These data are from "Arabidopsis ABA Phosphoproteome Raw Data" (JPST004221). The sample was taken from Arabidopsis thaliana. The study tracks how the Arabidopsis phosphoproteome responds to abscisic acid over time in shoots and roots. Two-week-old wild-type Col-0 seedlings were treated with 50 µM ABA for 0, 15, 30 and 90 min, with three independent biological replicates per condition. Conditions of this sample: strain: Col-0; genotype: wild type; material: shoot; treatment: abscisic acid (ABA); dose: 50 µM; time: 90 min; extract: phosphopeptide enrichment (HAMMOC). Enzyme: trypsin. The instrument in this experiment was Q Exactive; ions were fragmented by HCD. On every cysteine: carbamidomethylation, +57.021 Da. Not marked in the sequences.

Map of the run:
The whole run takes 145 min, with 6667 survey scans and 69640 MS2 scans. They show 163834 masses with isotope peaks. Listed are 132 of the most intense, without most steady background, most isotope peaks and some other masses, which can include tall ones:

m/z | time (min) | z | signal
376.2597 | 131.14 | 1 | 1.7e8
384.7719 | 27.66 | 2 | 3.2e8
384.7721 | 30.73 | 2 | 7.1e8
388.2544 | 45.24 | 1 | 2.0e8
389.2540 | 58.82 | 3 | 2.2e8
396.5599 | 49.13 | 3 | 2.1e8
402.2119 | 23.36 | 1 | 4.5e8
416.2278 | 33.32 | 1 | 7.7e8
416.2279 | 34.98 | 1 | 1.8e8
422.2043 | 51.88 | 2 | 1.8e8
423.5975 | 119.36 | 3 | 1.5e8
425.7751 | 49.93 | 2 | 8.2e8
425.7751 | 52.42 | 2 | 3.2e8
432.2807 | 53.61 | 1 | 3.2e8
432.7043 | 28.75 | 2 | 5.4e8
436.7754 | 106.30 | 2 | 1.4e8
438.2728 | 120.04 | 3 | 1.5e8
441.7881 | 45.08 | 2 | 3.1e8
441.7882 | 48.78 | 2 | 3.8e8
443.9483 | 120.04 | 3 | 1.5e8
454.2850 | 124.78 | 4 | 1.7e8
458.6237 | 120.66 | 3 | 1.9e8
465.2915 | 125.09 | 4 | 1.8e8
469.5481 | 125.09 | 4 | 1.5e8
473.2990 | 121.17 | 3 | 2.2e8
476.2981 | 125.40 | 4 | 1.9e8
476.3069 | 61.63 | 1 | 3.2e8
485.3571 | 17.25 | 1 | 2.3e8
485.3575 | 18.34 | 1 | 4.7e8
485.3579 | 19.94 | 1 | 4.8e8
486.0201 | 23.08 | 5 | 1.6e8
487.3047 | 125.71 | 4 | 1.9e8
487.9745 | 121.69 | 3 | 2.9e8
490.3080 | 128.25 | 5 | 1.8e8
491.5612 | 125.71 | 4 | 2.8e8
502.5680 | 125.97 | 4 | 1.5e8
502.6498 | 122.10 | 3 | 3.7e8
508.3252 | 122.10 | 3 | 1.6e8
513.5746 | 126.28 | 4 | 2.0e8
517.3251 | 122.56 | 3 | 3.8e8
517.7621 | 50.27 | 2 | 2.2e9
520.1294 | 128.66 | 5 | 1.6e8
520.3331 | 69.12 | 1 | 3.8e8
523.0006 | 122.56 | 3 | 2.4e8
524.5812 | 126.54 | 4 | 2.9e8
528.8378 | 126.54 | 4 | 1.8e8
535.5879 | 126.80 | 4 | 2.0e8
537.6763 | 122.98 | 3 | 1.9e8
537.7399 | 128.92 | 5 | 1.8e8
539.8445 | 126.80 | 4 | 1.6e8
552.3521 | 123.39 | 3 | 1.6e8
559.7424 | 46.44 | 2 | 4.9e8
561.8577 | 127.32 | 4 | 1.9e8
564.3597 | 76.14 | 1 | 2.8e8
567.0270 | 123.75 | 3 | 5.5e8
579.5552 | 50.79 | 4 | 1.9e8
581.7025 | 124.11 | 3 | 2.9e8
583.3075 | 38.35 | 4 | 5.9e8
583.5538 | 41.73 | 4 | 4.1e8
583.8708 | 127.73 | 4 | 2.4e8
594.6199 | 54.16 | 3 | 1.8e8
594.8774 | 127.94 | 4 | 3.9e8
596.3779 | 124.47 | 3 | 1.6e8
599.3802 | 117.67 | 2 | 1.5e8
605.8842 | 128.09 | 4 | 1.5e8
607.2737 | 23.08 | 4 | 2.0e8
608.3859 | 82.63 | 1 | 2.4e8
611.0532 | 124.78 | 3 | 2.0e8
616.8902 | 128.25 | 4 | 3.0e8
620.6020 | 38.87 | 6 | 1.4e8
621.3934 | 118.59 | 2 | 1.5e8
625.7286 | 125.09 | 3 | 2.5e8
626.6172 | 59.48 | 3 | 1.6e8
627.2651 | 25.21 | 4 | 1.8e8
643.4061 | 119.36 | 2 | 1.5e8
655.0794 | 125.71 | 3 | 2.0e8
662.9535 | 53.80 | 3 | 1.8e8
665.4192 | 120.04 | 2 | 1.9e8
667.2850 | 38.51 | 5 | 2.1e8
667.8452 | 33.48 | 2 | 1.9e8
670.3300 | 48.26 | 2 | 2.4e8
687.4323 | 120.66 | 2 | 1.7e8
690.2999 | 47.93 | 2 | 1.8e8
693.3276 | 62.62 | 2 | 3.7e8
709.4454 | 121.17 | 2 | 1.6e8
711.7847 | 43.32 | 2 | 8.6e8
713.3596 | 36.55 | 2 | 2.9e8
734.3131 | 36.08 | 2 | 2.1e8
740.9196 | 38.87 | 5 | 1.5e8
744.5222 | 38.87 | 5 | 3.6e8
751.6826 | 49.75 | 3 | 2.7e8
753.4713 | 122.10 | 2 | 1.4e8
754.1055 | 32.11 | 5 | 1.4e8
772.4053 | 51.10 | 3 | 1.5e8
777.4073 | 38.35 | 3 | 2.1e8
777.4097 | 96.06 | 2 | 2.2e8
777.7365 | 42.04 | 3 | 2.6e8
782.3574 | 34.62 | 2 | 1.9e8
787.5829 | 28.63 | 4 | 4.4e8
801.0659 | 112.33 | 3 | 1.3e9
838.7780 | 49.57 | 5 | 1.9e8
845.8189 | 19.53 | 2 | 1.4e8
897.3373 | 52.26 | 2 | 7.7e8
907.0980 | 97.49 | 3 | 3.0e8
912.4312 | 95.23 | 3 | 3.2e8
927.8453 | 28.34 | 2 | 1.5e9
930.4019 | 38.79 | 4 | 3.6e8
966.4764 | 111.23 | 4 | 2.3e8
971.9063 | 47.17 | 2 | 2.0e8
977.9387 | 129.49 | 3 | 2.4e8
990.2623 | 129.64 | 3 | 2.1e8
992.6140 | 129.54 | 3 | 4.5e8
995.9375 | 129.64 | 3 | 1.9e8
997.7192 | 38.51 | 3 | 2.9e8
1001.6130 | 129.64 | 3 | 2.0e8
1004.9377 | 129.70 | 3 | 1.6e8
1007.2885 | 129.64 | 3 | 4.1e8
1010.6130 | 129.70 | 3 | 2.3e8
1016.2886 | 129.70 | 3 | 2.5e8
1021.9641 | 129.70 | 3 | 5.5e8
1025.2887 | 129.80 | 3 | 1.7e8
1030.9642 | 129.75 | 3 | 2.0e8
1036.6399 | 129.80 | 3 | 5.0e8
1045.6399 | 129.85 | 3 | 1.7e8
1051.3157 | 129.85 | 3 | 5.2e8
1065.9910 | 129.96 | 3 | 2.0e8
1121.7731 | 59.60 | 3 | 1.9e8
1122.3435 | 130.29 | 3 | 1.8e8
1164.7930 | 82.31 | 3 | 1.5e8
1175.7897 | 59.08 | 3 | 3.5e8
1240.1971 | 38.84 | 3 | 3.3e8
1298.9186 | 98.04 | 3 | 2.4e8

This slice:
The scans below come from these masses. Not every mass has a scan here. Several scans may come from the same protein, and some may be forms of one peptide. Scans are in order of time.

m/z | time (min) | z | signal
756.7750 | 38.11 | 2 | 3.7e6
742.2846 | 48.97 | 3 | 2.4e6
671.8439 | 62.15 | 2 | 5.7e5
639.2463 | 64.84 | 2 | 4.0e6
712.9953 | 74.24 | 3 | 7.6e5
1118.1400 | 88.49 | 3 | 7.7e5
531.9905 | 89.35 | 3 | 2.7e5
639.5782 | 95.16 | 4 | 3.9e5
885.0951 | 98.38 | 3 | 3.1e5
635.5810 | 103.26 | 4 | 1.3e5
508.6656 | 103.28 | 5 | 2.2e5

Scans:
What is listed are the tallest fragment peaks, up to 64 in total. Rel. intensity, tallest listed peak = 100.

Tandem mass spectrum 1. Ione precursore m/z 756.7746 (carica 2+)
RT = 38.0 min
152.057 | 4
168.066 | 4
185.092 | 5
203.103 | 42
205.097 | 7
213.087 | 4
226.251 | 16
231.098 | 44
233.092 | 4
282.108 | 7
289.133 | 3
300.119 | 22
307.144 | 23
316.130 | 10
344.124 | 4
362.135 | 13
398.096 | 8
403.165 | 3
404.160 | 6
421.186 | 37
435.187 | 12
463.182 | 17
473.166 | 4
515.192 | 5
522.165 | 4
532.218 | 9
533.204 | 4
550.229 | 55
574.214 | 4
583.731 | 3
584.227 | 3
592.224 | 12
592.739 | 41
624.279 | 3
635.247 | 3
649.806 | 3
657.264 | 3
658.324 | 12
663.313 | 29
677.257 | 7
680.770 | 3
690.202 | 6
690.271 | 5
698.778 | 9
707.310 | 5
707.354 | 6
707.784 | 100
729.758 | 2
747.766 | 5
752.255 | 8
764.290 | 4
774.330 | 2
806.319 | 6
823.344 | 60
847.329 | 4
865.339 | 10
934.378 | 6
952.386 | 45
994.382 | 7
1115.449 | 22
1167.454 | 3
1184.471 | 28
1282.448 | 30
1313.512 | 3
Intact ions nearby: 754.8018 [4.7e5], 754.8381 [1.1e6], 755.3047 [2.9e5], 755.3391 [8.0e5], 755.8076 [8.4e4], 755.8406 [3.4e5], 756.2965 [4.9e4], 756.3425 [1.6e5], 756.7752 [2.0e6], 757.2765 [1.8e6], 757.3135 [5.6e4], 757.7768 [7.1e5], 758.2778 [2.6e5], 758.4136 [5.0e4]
Peak identities:
307.144 → y2
421.186 → y3
550.229 → y4
663.313 → y5
823.344 → y6
952.386 → y7
1115.449 → y8
1282.448 → y9
231.098 → b2
398.096 → b3
690.202 → b5
289.133 → y2-H2O
404.160 → y3-NH3
532.218 → y4-H2O
533.204 → y4-NH3
806.319 → y6-NH3
934.378 → y7-H2O
1184.471 → y9-H3PO4
592.739 → y9-H3PO4++
1313.512 → y10-H3PO4
657.264 → y10-H3PO4++
213.087 → b2-H2O
300.119 → b3-H3PO4
463.182 → b4-H3PO4
592.224 → b5-H3PO4
752.255 → b6-H3PO4
865.339 → b7-H3PO4
994.382 → b8-H3PO4
203.103 → a2
707.784 → parent-H3PO4++
747.766 → parent-H2O++
403.165 → int. ECI
Top candidate: TES(ph)YECIENCK, almost certain, 99%
From: hypothetical protein (AT9943_LOCUS6419, A0A7G2E8J8)

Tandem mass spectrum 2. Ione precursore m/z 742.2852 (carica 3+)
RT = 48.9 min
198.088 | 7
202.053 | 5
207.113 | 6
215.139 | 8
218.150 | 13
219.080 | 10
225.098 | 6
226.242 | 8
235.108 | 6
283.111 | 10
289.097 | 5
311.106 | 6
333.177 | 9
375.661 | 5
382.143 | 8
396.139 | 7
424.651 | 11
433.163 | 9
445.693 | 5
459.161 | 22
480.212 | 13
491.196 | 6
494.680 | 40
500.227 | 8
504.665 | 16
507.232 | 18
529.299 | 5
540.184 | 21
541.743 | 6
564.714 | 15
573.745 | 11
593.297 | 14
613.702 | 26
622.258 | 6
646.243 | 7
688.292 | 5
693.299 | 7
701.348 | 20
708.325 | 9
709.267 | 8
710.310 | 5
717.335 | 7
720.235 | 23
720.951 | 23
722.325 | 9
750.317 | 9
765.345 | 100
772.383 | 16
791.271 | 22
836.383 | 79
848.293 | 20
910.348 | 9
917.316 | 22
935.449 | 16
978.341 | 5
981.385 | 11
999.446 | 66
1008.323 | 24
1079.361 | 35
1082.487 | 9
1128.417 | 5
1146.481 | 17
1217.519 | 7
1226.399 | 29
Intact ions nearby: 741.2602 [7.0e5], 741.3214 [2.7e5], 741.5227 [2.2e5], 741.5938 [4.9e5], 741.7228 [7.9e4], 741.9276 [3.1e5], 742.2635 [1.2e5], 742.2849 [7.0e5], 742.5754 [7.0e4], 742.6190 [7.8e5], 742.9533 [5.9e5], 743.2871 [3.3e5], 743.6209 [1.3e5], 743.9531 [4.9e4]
Peak identities:
218.150 → y2
333.177 → y3
480.212 → y4
593.297 → y5
708.325 → y6
765.345 → y7
836.383 → y8
999.446 → y9
500.227 → y9++
1146.481 → y10
573.745 → y10++
1217.519 → y11
225.098 → b2
720.235 → b6
791.271 → b7
396.139 → b7++
848.293 → b8
424.651 → b8++
1008.323 → b9
504.665 → b9++
1079.361 → b10
540.184 → b10++
1226.399 → b11
613.702 → b11++
529.299 → y5-CH4SO
701.348 → y7-CH4SO
772.383 → y8-CH4SO
935.449 → y9-CH4SO
1082.487 → y10-CH4SO
541.743 → y10-CH4SO++
507.232 → b5-H3PO4
622.258 → b6-H3PO4
693.299 → b7-H3PO4
750.317 → b8-H3PO4
375.661 → b8-H3PO4++
910.348 → b9-H3PO4
981.385 → b10-H3PO4
491.196 → b10-H3PO4++
1128.417 → b11-H3PO4
564.714 → b11-H3PO4++
646.243 → b12-H3PO4++
720.951 → parent-CH4SO+++
207.113 → int. YA-CO
219.080 → int. AM(ox)
235.108 → int. YA
283.111 → int. M(ox)Y-CO
289.097 → int. AGC
311.106 → int. M(ox)Y
382.143 → int. AM(ox)Y
Top candidate: HSNS(ph)VDAGCAM(ox)YAGDIM(ox)DAK, highly likely, 90%; or HS(ph)NSVDAGCAM(ox)YAGDIM(ox)DAK, less likely, 10%
Localization is not certain.
From: F4H5.7 protein (F4H5.7, Q9M9Z1)

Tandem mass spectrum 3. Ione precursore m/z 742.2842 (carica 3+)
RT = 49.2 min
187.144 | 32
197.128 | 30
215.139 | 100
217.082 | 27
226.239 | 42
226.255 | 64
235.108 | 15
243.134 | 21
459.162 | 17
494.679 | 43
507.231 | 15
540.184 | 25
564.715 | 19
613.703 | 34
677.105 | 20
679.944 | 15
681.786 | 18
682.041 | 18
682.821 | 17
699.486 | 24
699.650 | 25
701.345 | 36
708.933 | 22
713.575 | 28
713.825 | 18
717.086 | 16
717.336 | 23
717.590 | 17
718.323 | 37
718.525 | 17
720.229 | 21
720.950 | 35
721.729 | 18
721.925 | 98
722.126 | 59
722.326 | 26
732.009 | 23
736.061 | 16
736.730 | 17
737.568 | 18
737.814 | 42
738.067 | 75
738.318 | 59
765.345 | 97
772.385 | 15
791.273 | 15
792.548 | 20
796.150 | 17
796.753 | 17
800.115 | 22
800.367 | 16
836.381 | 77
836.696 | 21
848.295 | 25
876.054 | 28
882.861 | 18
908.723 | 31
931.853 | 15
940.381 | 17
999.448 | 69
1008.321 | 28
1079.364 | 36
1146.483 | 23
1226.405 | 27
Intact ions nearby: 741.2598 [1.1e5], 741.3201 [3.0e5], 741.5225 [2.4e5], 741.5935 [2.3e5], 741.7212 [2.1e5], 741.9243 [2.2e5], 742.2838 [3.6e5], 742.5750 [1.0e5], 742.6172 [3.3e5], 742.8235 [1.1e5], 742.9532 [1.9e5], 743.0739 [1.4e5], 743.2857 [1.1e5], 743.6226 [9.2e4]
Peak identities:
765.345 → y7
836.381 → y8
999.448 → y9
1146.483 → y10
720.229 → b6
791.273 → b7
848.295 → b8
1008.321 → b9
1079.364 → b10
540.184 → b10++
1226.405 → b11
613.703 → b11++
701.345 → y7-CH4SO
772.385 → y8-CH4SO
507.231 → b5-H3PO4
564.715 → b11-H3PO4++
720.950 → parent-CH4SO+++
Top candidate: HS(ph)NSVDAGCAM(ox)YAGDIM(ox)DAK, about even, 50%; or HSNS(ph)VDAGCAM(ox)YAGDIM(ox)DAK, about even, 40%
Localization is not certain.
From: F4H5.7 protein (F4H5.7, Q9M9Z1)

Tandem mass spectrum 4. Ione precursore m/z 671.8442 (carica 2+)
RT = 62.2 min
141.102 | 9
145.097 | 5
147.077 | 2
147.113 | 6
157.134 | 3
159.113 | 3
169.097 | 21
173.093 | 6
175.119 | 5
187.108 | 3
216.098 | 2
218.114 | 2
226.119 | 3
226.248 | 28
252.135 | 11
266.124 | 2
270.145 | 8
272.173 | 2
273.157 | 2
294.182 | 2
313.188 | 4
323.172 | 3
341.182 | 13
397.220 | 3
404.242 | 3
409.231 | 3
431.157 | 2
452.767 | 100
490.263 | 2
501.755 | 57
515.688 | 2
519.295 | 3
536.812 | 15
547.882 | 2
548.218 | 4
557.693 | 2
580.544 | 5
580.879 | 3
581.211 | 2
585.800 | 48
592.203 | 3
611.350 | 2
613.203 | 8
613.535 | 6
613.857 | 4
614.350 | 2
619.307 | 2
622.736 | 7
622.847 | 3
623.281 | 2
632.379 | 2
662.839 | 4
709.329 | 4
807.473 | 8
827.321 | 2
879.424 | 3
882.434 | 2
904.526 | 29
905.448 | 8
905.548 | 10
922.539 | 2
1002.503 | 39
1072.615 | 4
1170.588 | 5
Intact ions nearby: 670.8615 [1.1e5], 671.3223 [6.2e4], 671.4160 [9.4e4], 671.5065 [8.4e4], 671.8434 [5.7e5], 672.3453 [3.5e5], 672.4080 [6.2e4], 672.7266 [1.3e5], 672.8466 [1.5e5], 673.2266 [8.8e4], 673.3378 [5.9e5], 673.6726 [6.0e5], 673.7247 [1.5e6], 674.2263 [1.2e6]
Peak identities:
147.113 → y1
709.329 → y7
905.448 → y9
1002.503 → y10
501.755 → y10++
1170.588 → y12
585.800 → y12++
173.093 → b2
270.145 → b3
341.182 → b4
273.157 → y3-H3PO4
611.350 → y7-H3PO4
807.473 → y9-H3PO4
404.242 → y9-H3PO4++
904.526 → y10-H3PO4
452.767 → y10-H3PO4++
1072.615 → y12-H3PO4
536.812 → y12-H3PO4++
252.135 → b3-H2O
323.172 → b4-H2O
145.097 → a2
313.188 → a4
662.839 → parent-H2O++
141.102 → int. PA-CO
169.097 → int. PA
226.119 → int. GPA
294.182 → int. PPV
519.295 → int. PAPPVG
Top candidate: ATPAPPVGPALGS(ph)K, almost certain, 99%
From: Large ribosomal subunit protein uL11c (RPL11, Q9MAP3)

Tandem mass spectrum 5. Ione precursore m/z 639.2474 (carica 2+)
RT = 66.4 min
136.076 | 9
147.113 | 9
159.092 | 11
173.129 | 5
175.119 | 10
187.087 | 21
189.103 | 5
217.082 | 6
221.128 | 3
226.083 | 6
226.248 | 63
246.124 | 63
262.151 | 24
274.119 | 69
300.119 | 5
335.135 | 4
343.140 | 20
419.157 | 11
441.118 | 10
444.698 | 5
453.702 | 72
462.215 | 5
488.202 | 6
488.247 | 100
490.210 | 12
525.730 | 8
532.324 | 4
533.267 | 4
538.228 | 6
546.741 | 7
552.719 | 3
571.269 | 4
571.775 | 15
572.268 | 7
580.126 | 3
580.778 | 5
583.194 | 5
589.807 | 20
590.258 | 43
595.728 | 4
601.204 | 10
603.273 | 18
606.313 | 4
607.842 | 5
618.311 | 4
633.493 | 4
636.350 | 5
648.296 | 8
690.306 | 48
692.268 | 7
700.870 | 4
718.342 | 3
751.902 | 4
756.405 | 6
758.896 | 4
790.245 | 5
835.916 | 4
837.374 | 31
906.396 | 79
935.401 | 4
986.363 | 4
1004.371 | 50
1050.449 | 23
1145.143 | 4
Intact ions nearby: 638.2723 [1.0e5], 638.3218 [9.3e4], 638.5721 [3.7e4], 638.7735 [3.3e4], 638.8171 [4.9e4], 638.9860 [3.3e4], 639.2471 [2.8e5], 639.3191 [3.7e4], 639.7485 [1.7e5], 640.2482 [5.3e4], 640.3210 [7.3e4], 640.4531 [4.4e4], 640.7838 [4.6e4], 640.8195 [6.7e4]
Peak identities:
175.119 → y1
262.151 → y2
488.247 → y4
603.273 → y5
690.306 → y6
837.374 → y7
1004.371 → y8
595.728 → y9++
274.119 → b2
441.118 → b3
790.245 → b6
906.396 → y8-H3PO4
986.363 → y8-H2O
453.702 → y8-H3PO4++
546.741 → y9-H3PO4++
343.140 → b3-H3PO4
490.210 → b4-H3PO4
692.268 → b6-H3PO4
246.124 → a2
590.258 → parent-H3PO4++
217.082 → int. ES
300.119 → int. SDP
159.092 → immonium W
Top candidate: SWS(ph)FSDPESR, almost certain, 99%
From: Uncharacterized protein (At3g13910, A0A1I9LQ26)

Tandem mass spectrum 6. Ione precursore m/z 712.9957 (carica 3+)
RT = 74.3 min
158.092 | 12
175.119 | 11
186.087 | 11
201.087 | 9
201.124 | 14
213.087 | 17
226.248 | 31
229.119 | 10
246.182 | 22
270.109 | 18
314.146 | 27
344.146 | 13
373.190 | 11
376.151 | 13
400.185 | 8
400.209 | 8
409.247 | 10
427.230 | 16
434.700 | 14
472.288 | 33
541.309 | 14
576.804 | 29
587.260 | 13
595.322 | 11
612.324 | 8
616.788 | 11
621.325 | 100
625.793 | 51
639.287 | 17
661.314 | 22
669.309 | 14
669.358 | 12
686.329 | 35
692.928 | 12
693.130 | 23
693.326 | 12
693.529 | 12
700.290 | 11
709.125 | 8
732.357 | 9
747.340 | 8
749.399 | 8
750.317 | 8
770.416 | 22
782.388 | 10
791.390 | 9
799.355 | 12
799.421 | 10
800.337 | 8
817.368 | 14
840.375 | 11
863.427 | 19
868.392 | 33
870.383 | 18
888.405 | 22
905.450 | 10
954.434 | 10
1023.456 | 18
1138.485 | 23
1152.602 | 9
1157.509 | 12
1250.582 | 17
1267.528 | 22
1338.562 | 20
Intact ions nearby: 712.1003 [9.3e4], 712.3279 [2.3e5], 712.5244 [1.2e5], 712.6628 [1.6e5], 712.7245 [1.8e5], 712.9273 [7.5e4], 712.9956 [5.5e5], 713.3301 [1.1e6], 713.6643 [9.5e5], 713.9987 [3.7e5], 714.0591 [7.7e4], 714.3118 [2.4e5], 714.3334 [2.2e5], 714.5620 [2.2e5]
Peak identities:
246.182 → y2
409.247 → y3
621.325 → y5
863.427 → y7
1023.456 → y8
1138.485 → y9
1267.528 → y10
1338.562 → y11
186.087 → b2
314.146 → b3
427.230 → b4
587.260 → b5
686.329 → b6
799.421 → b7
732.357 → y6-NH3
669.309 → b6-NH3
782.388 → b7-NH3
158.092 → a2
373.190 → int. LCV
376.151 → int. PDY
Top candidate: NAQLCVLAEDCNQPDYVK, almost certain, 99%
From: Small ribosomal subunit protein eS12y (RPS12C, Q9SKZ3)

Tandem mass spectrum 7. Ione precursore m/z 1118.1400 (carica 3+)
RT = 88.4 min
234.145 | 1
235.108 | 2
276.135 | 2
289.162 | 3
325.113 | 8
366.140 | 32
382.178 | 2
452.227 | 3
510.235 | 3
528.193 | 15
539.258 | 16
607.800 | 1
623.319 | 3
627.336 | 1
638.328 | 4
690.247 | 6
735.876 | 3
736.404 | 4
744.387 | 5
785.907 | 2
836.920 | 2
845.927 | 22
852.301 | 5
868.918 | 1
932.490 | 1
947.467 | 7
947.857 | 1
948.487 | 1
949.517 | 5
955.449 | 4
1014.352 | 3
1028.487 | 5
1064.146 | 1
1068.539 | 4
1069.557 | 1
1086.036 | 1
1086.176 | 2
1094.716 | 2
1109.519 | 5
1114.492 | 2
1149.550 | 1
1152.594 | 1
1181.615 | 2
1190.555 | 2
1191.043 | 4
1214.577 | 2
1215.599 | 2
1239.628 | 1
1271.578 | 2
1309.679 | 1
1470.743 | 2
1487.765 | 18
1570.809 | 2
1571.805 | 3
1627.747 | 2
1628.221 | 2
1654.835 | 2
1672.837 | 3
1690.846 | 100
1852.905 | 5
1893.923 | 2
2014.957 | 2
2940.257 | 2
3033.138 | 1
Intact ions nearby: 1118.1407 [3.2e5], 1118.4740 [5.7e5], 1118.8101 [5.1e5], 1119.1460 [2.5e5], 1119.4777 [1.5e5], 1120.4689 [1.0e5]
Peak identities: no assignments
Top candidate: not identified

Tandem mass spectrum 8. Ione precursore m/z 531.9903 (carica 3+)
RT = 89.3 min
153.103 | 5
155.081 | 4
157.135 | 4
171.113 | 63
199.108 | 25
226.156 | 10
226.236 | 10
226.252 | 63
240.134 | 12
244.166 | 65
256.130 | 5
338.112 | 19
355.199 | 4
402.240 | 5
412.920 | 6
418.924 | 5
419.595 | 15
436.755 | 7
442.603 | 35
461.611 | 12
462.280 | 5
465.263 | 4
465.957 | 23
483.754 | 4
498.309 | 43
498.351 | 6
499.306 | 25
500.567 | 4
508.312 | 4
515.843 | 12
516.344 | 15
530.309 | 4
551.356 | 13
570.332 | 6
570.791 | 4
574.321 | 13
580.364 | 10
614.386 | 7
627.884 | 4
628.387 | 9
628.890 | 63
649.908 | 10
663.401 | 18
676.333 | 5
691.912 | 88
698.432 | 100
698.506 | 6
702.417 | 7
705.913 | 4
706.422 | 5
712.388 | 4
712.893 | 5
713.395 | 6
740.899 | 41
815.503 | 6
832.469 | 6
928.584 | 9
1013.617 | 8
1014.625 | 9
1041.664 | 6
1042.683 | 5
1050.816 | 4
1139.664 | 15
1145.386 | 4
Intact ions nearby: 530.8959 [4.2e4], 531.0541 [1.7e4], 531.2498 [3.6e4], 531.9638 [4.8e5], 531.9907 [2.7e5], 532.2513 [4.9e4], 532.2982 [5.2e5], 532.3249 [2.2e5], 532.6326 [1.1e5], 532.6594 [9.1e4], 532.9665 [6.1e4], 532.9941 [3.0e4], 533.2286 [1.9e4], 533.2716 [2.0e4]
Peak identities:
574.321 → y6
702.417 → y7
815.503 → y8
928.584 → y9
1041.664 → y10
614.386 → y12++
649.908 → y13++
698.432 → y14++
465.957 → y14+++
498.309 → y15+++
199.108 → b2
171.113 → a2
256.130 → int. PAS
355.199 → int. PASV
Top candidate: TPPASVLLLKAAGVEK, almost certain, 99%
From: Large ribosomal subunit protein uL11c (RPL11, Q9MAP3)

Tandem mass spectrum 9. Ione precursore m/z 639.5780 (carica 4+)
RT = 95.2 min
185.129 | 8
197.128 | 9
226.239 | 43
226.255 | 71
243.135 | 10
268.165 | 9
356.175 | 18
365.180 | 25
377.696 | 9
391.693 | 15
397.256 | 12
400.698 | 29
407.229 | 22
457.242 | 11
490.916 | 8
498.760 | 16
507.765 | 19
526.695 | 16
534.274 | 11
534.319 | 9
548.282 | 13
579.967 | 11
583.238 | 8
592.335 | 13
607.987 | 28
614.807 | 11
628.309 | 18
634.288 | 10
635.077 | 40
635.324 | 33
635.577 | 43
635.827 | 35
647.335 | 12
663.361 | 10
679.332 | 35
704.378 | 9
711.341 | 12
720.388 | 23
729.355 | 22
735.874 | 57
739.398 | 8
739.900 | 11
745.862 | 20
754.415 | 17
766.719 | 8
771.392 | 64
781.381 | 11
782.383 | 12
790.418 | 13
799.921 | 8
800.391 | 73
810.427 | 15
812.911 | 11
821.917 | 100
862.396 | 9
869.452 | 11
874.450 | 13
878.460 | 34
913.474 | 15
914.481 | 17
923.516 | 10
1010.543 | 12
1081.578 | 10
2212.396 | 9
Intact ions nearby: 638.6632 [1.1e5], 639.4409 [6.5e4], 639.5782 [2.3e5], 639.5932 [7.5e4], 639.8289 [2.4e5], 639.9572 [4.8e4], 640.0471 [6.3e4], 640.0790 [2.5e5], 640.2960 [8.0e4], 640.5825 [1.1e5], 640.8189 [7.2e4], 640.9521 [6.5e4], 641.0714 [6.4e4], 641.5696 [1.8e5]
Peak identities:
397.256 → y3
534.319 → y4
663.361 → y5
810.427 → y6
923.516 → y7
1010.543 → y8
1081.578 → y9
614.807 → y10++
679.332 → y11++
735.874 → y12++
490.916 → y12+++
771.392 → y13++
821.917 → y14++
548.282 → y14+++
878.460 → y15++
628.309 → b7
729.355 → b8
365.180 → b8++
800.391 → b9
400.698 → b9++
913.474 → b10
457.242 → b10++
507.765 → b11++
647.335 → y11-CH4SO++
739.398 → y13-CH4SO++
812.911 → y14-H2O++
869.452 → y15-H2O++
711.341 → b8-H2O
356.175 → b8-H2O++
782.383 → b9-H2O
391.693 → b9-H2O++
498.760 → b11-H2O++
534.274 → b12-H2O++
635.077 → parent-H2O++++
635.324 → parent-NH3++++
185.129 → int. AL
243.135 → int. LE
635.577 → parent-NH3++++ isotope
635.827 → parent-NH3++++ 2nd isotope
739.900 → y13-CH4SO++ isotope
914.481 → b10 isotope
Top candidate: AGNKGAETALTALEM(ox)ASLFEHHLK, almost certain, 99%
From: 6,7-dimethyl-8-ribityllumazine synthase, chloroplastic (At2g44050, O80575)

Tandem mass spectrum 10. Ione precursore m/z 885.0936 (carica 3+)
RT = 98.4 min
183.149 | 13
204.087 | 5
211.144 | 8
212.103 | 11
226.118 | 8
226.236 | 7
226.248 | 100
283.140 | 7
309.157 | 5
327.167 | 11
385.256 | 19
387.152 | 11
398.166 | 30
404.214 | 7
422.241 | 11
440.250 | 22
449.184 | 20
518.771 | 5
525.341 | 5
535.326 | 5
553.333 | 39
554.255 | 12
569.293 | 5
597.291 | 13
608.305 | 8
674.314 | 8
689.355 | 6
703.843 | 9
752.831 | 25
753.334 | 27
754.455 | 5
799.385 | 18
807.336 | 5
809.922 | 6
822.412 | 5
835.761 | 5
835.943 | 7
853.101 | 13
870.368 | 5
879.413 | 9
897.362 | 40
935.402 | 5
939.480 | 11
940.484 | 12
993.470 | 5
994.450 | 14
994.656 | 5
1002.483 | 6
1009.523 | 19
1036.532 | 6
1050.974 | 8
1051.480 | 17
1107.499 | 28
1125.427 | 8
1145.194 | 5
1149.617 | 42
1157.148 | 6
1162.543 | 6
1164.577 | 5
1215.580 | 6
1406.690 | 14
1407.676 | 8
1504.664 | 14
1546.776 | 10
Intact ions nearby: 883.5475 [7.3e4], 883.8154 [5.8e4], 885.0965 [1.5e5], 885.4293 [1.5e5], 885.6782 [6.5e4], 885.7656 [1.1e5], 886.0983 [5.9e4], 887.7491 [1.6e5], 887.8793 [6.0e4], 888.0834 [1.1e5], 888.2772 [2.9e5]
Peak identities:
897.362 → y7
449.184 → y7++
1107.499 → y9
554.255 → y9++
1504.664 → y13
752.831 → y13++
1050.974 → y19++
226.118 → b3
327.167 → b4
440.250 → b5
553.333 → b6
939.480 → b10
1036.532 → b11
1149.617 → b12
1546.776 → b16
799.385 → y7-H3PO4
1009.523 → y9-H3PO4
1406.690 → y13-H3PO4
703.843 → y13-H3PO4++
309.157 → b4-H2O
422.241 → b5-H2O
535.326 → b6-H2O
525.341 → a6
879.413 → parent-NH3+++
183.149 → int. IP-CO
211.144 → int. IP
212.103 → int. PN
283.140 → int. PNA
387.152 → int. PSSD
398.166 → int. PNAD
597.291 → int. PSSDPI
608.305 → int. PIPNAD
753.334 → y13++ isotope
940.484 → b10 isotope
1051.480 → y19++ isotope
Top candidate: PGATIIPSSDPIPNADPIPSSS(ph)FHR, about even, 45%; or PGATIIPSSDPIPNADPIPSS(ph)SFHR, less likely, 30%; or PGATIIPSSDPIPNADPIPS(ph)SSFHR, less likely, 10%
Localization is not certain.
From: F4H5.7 protein (F4H5.7, Q9M9Z1)

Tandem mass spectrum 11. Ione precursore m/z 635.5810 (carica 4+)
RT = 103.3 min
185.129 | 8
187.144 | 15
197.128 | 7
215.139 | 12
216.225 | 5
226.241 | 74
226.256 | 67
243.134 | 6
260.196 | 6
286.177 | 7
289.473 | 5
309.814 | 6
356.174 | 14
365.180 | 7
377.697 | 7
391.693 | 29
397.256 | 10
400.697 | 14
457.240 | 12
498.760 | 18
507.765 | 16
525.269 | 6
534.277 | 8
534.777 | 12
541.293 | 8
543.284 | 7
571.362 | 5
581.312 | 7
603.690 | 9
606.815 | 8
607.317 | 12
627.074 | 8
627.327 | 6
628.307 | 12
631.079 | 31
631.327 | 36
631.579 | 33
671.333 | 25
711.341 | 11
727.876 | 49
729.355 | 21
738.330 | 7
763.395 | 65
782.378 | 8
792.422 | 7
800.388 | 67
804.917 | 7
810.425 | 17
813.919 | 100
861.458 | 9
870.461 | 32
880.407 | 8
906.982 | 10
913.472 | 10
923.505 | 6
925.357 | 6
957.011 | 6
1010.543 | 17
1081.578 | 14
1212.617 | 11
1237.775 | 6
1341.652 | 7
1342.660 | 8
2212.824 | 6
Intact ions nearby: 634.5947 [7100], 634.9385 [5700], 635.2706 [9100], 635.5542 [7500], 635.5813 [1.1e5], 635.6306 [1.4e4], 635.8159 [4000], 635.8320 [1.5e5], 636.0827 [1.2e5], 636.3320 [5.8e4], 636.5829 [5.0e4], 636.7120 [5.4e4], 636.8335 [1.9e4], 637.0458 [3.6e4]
Relative to scan 9, this peptide measures about 15.99 Da lighter. Shared peaks include that scan's b10, b10++, b11++, y3, y6, y7, y8 and y9. Moved by the same mass, divided by the ion's charge: that scan's y10++ to 606.815, y11++ to 671.333, y12++ to 727.876, y13++ to 763.395, y14++ to 813.919.
Peak identities:
260.196 → y2
397.256 → y3
810.425 → y6
923.505 → y7
1010.543 → y8
1081.578 → y9
541.293 → y9++
1212.617 → y10
606.815 → y10++
1341.652 → y11
671.333 → y11++
727.876 → y12++
763.395 → y13++
813.919 → y14++
870.461 → y15++
628.307 → b7
729.355 → b8
365.180 → b8++
800.388 → b9
400.697 → b9++
913.472 → b10
457.240 → b10++
507.765 → b11++
543.284 → b12++
792.422 → y6-H2O
804.917 → y14-H2O++
861.458 → y15-H2O++
711.341 → b8-H2O
356.174 → b8-H2O++
782.378 → b9-H2O
391.693 → b9-H2O++
498.760 → b11-H2O++
534.277 → b12-H2O++
631.079 → parent-H2O++++
631.327 → parent-NH3++++
185.129 → int. AL
187.144 → int. LT-CO
197.128 → int. LT-H2O
215.139 → int. LT
243.134 → int. LE
286.177 → int. TAL
607.317 → y10++ isotope
631.579 → parent-NH3++++ isotope
1342.660 → y11 isotope
Top candidate: AGNKGAETALTALEMASLFEHHLK, almost certain, 99%
From: 6,7-dimethyl-8-ribityllumazine synthase, chloroplastic (At2g44050, O80575)

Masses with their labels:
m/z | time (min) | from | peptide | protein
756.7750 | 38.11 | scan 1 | TES(ph)YECIENCK | hypothetical protein (A0A7G2E8J8)
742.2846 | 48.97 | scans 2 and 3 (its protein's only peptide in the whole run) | HSNS(ph)VDAGCAM(ox)YAGDIM(ox)DAK (site uncertain) | F4H5.7 (rests on one peptide)
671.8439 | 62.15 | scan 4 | ATPAPPVGPALGS(ph)K | RPL11
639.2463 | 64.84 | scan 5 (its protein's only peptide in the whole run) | SWS(ph)FSDPESR | Uncharacterized protein (A0A1I9LQ26) (rests on one peptide)
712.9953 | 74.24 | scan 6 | NAQLCVLAEDCNQPDYVK | RPS12C
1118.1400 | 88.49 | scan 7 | no label | -
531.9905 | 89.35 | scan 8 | TPPASVLLLKAAGVEK | RPL11
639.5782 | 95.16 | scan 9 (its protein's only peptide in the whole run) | AGNKGAETALTALEM(ox)ASLFEHHLK | At2g44050 (rests on one peptide)
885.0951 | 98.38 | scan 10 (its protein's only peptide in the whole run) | PGATIIPSSDPIPNADPIPSSS(ph)FHR (site uncertain) | F4H5.7 (rests on one peptide)
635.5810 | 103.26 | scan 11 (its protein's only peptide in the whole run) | AGNKGAETALTALEMASLFEHHLK | At2g44050 (rests on one peptide)
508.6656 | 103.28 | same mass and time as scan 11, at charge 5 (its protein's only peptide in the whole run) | AGNKGAETALTALEMASLFEHHLK | At2g44050 (rests on one peptide)

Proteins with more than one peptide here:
- Scans 2, 3 and 10: 2 peptides of F4H5.7 protein (F4H5.7, Q9M9Z1). These scans cover residues 12-36 and 114-133 of its 412 residues.
- Scans 4 and 8: 2 peptides of Large ribosomal subunit protein uL11c (RPL11, Q9MAP3). These scans cover residues 87-100 and 141-156 of its 222 residues.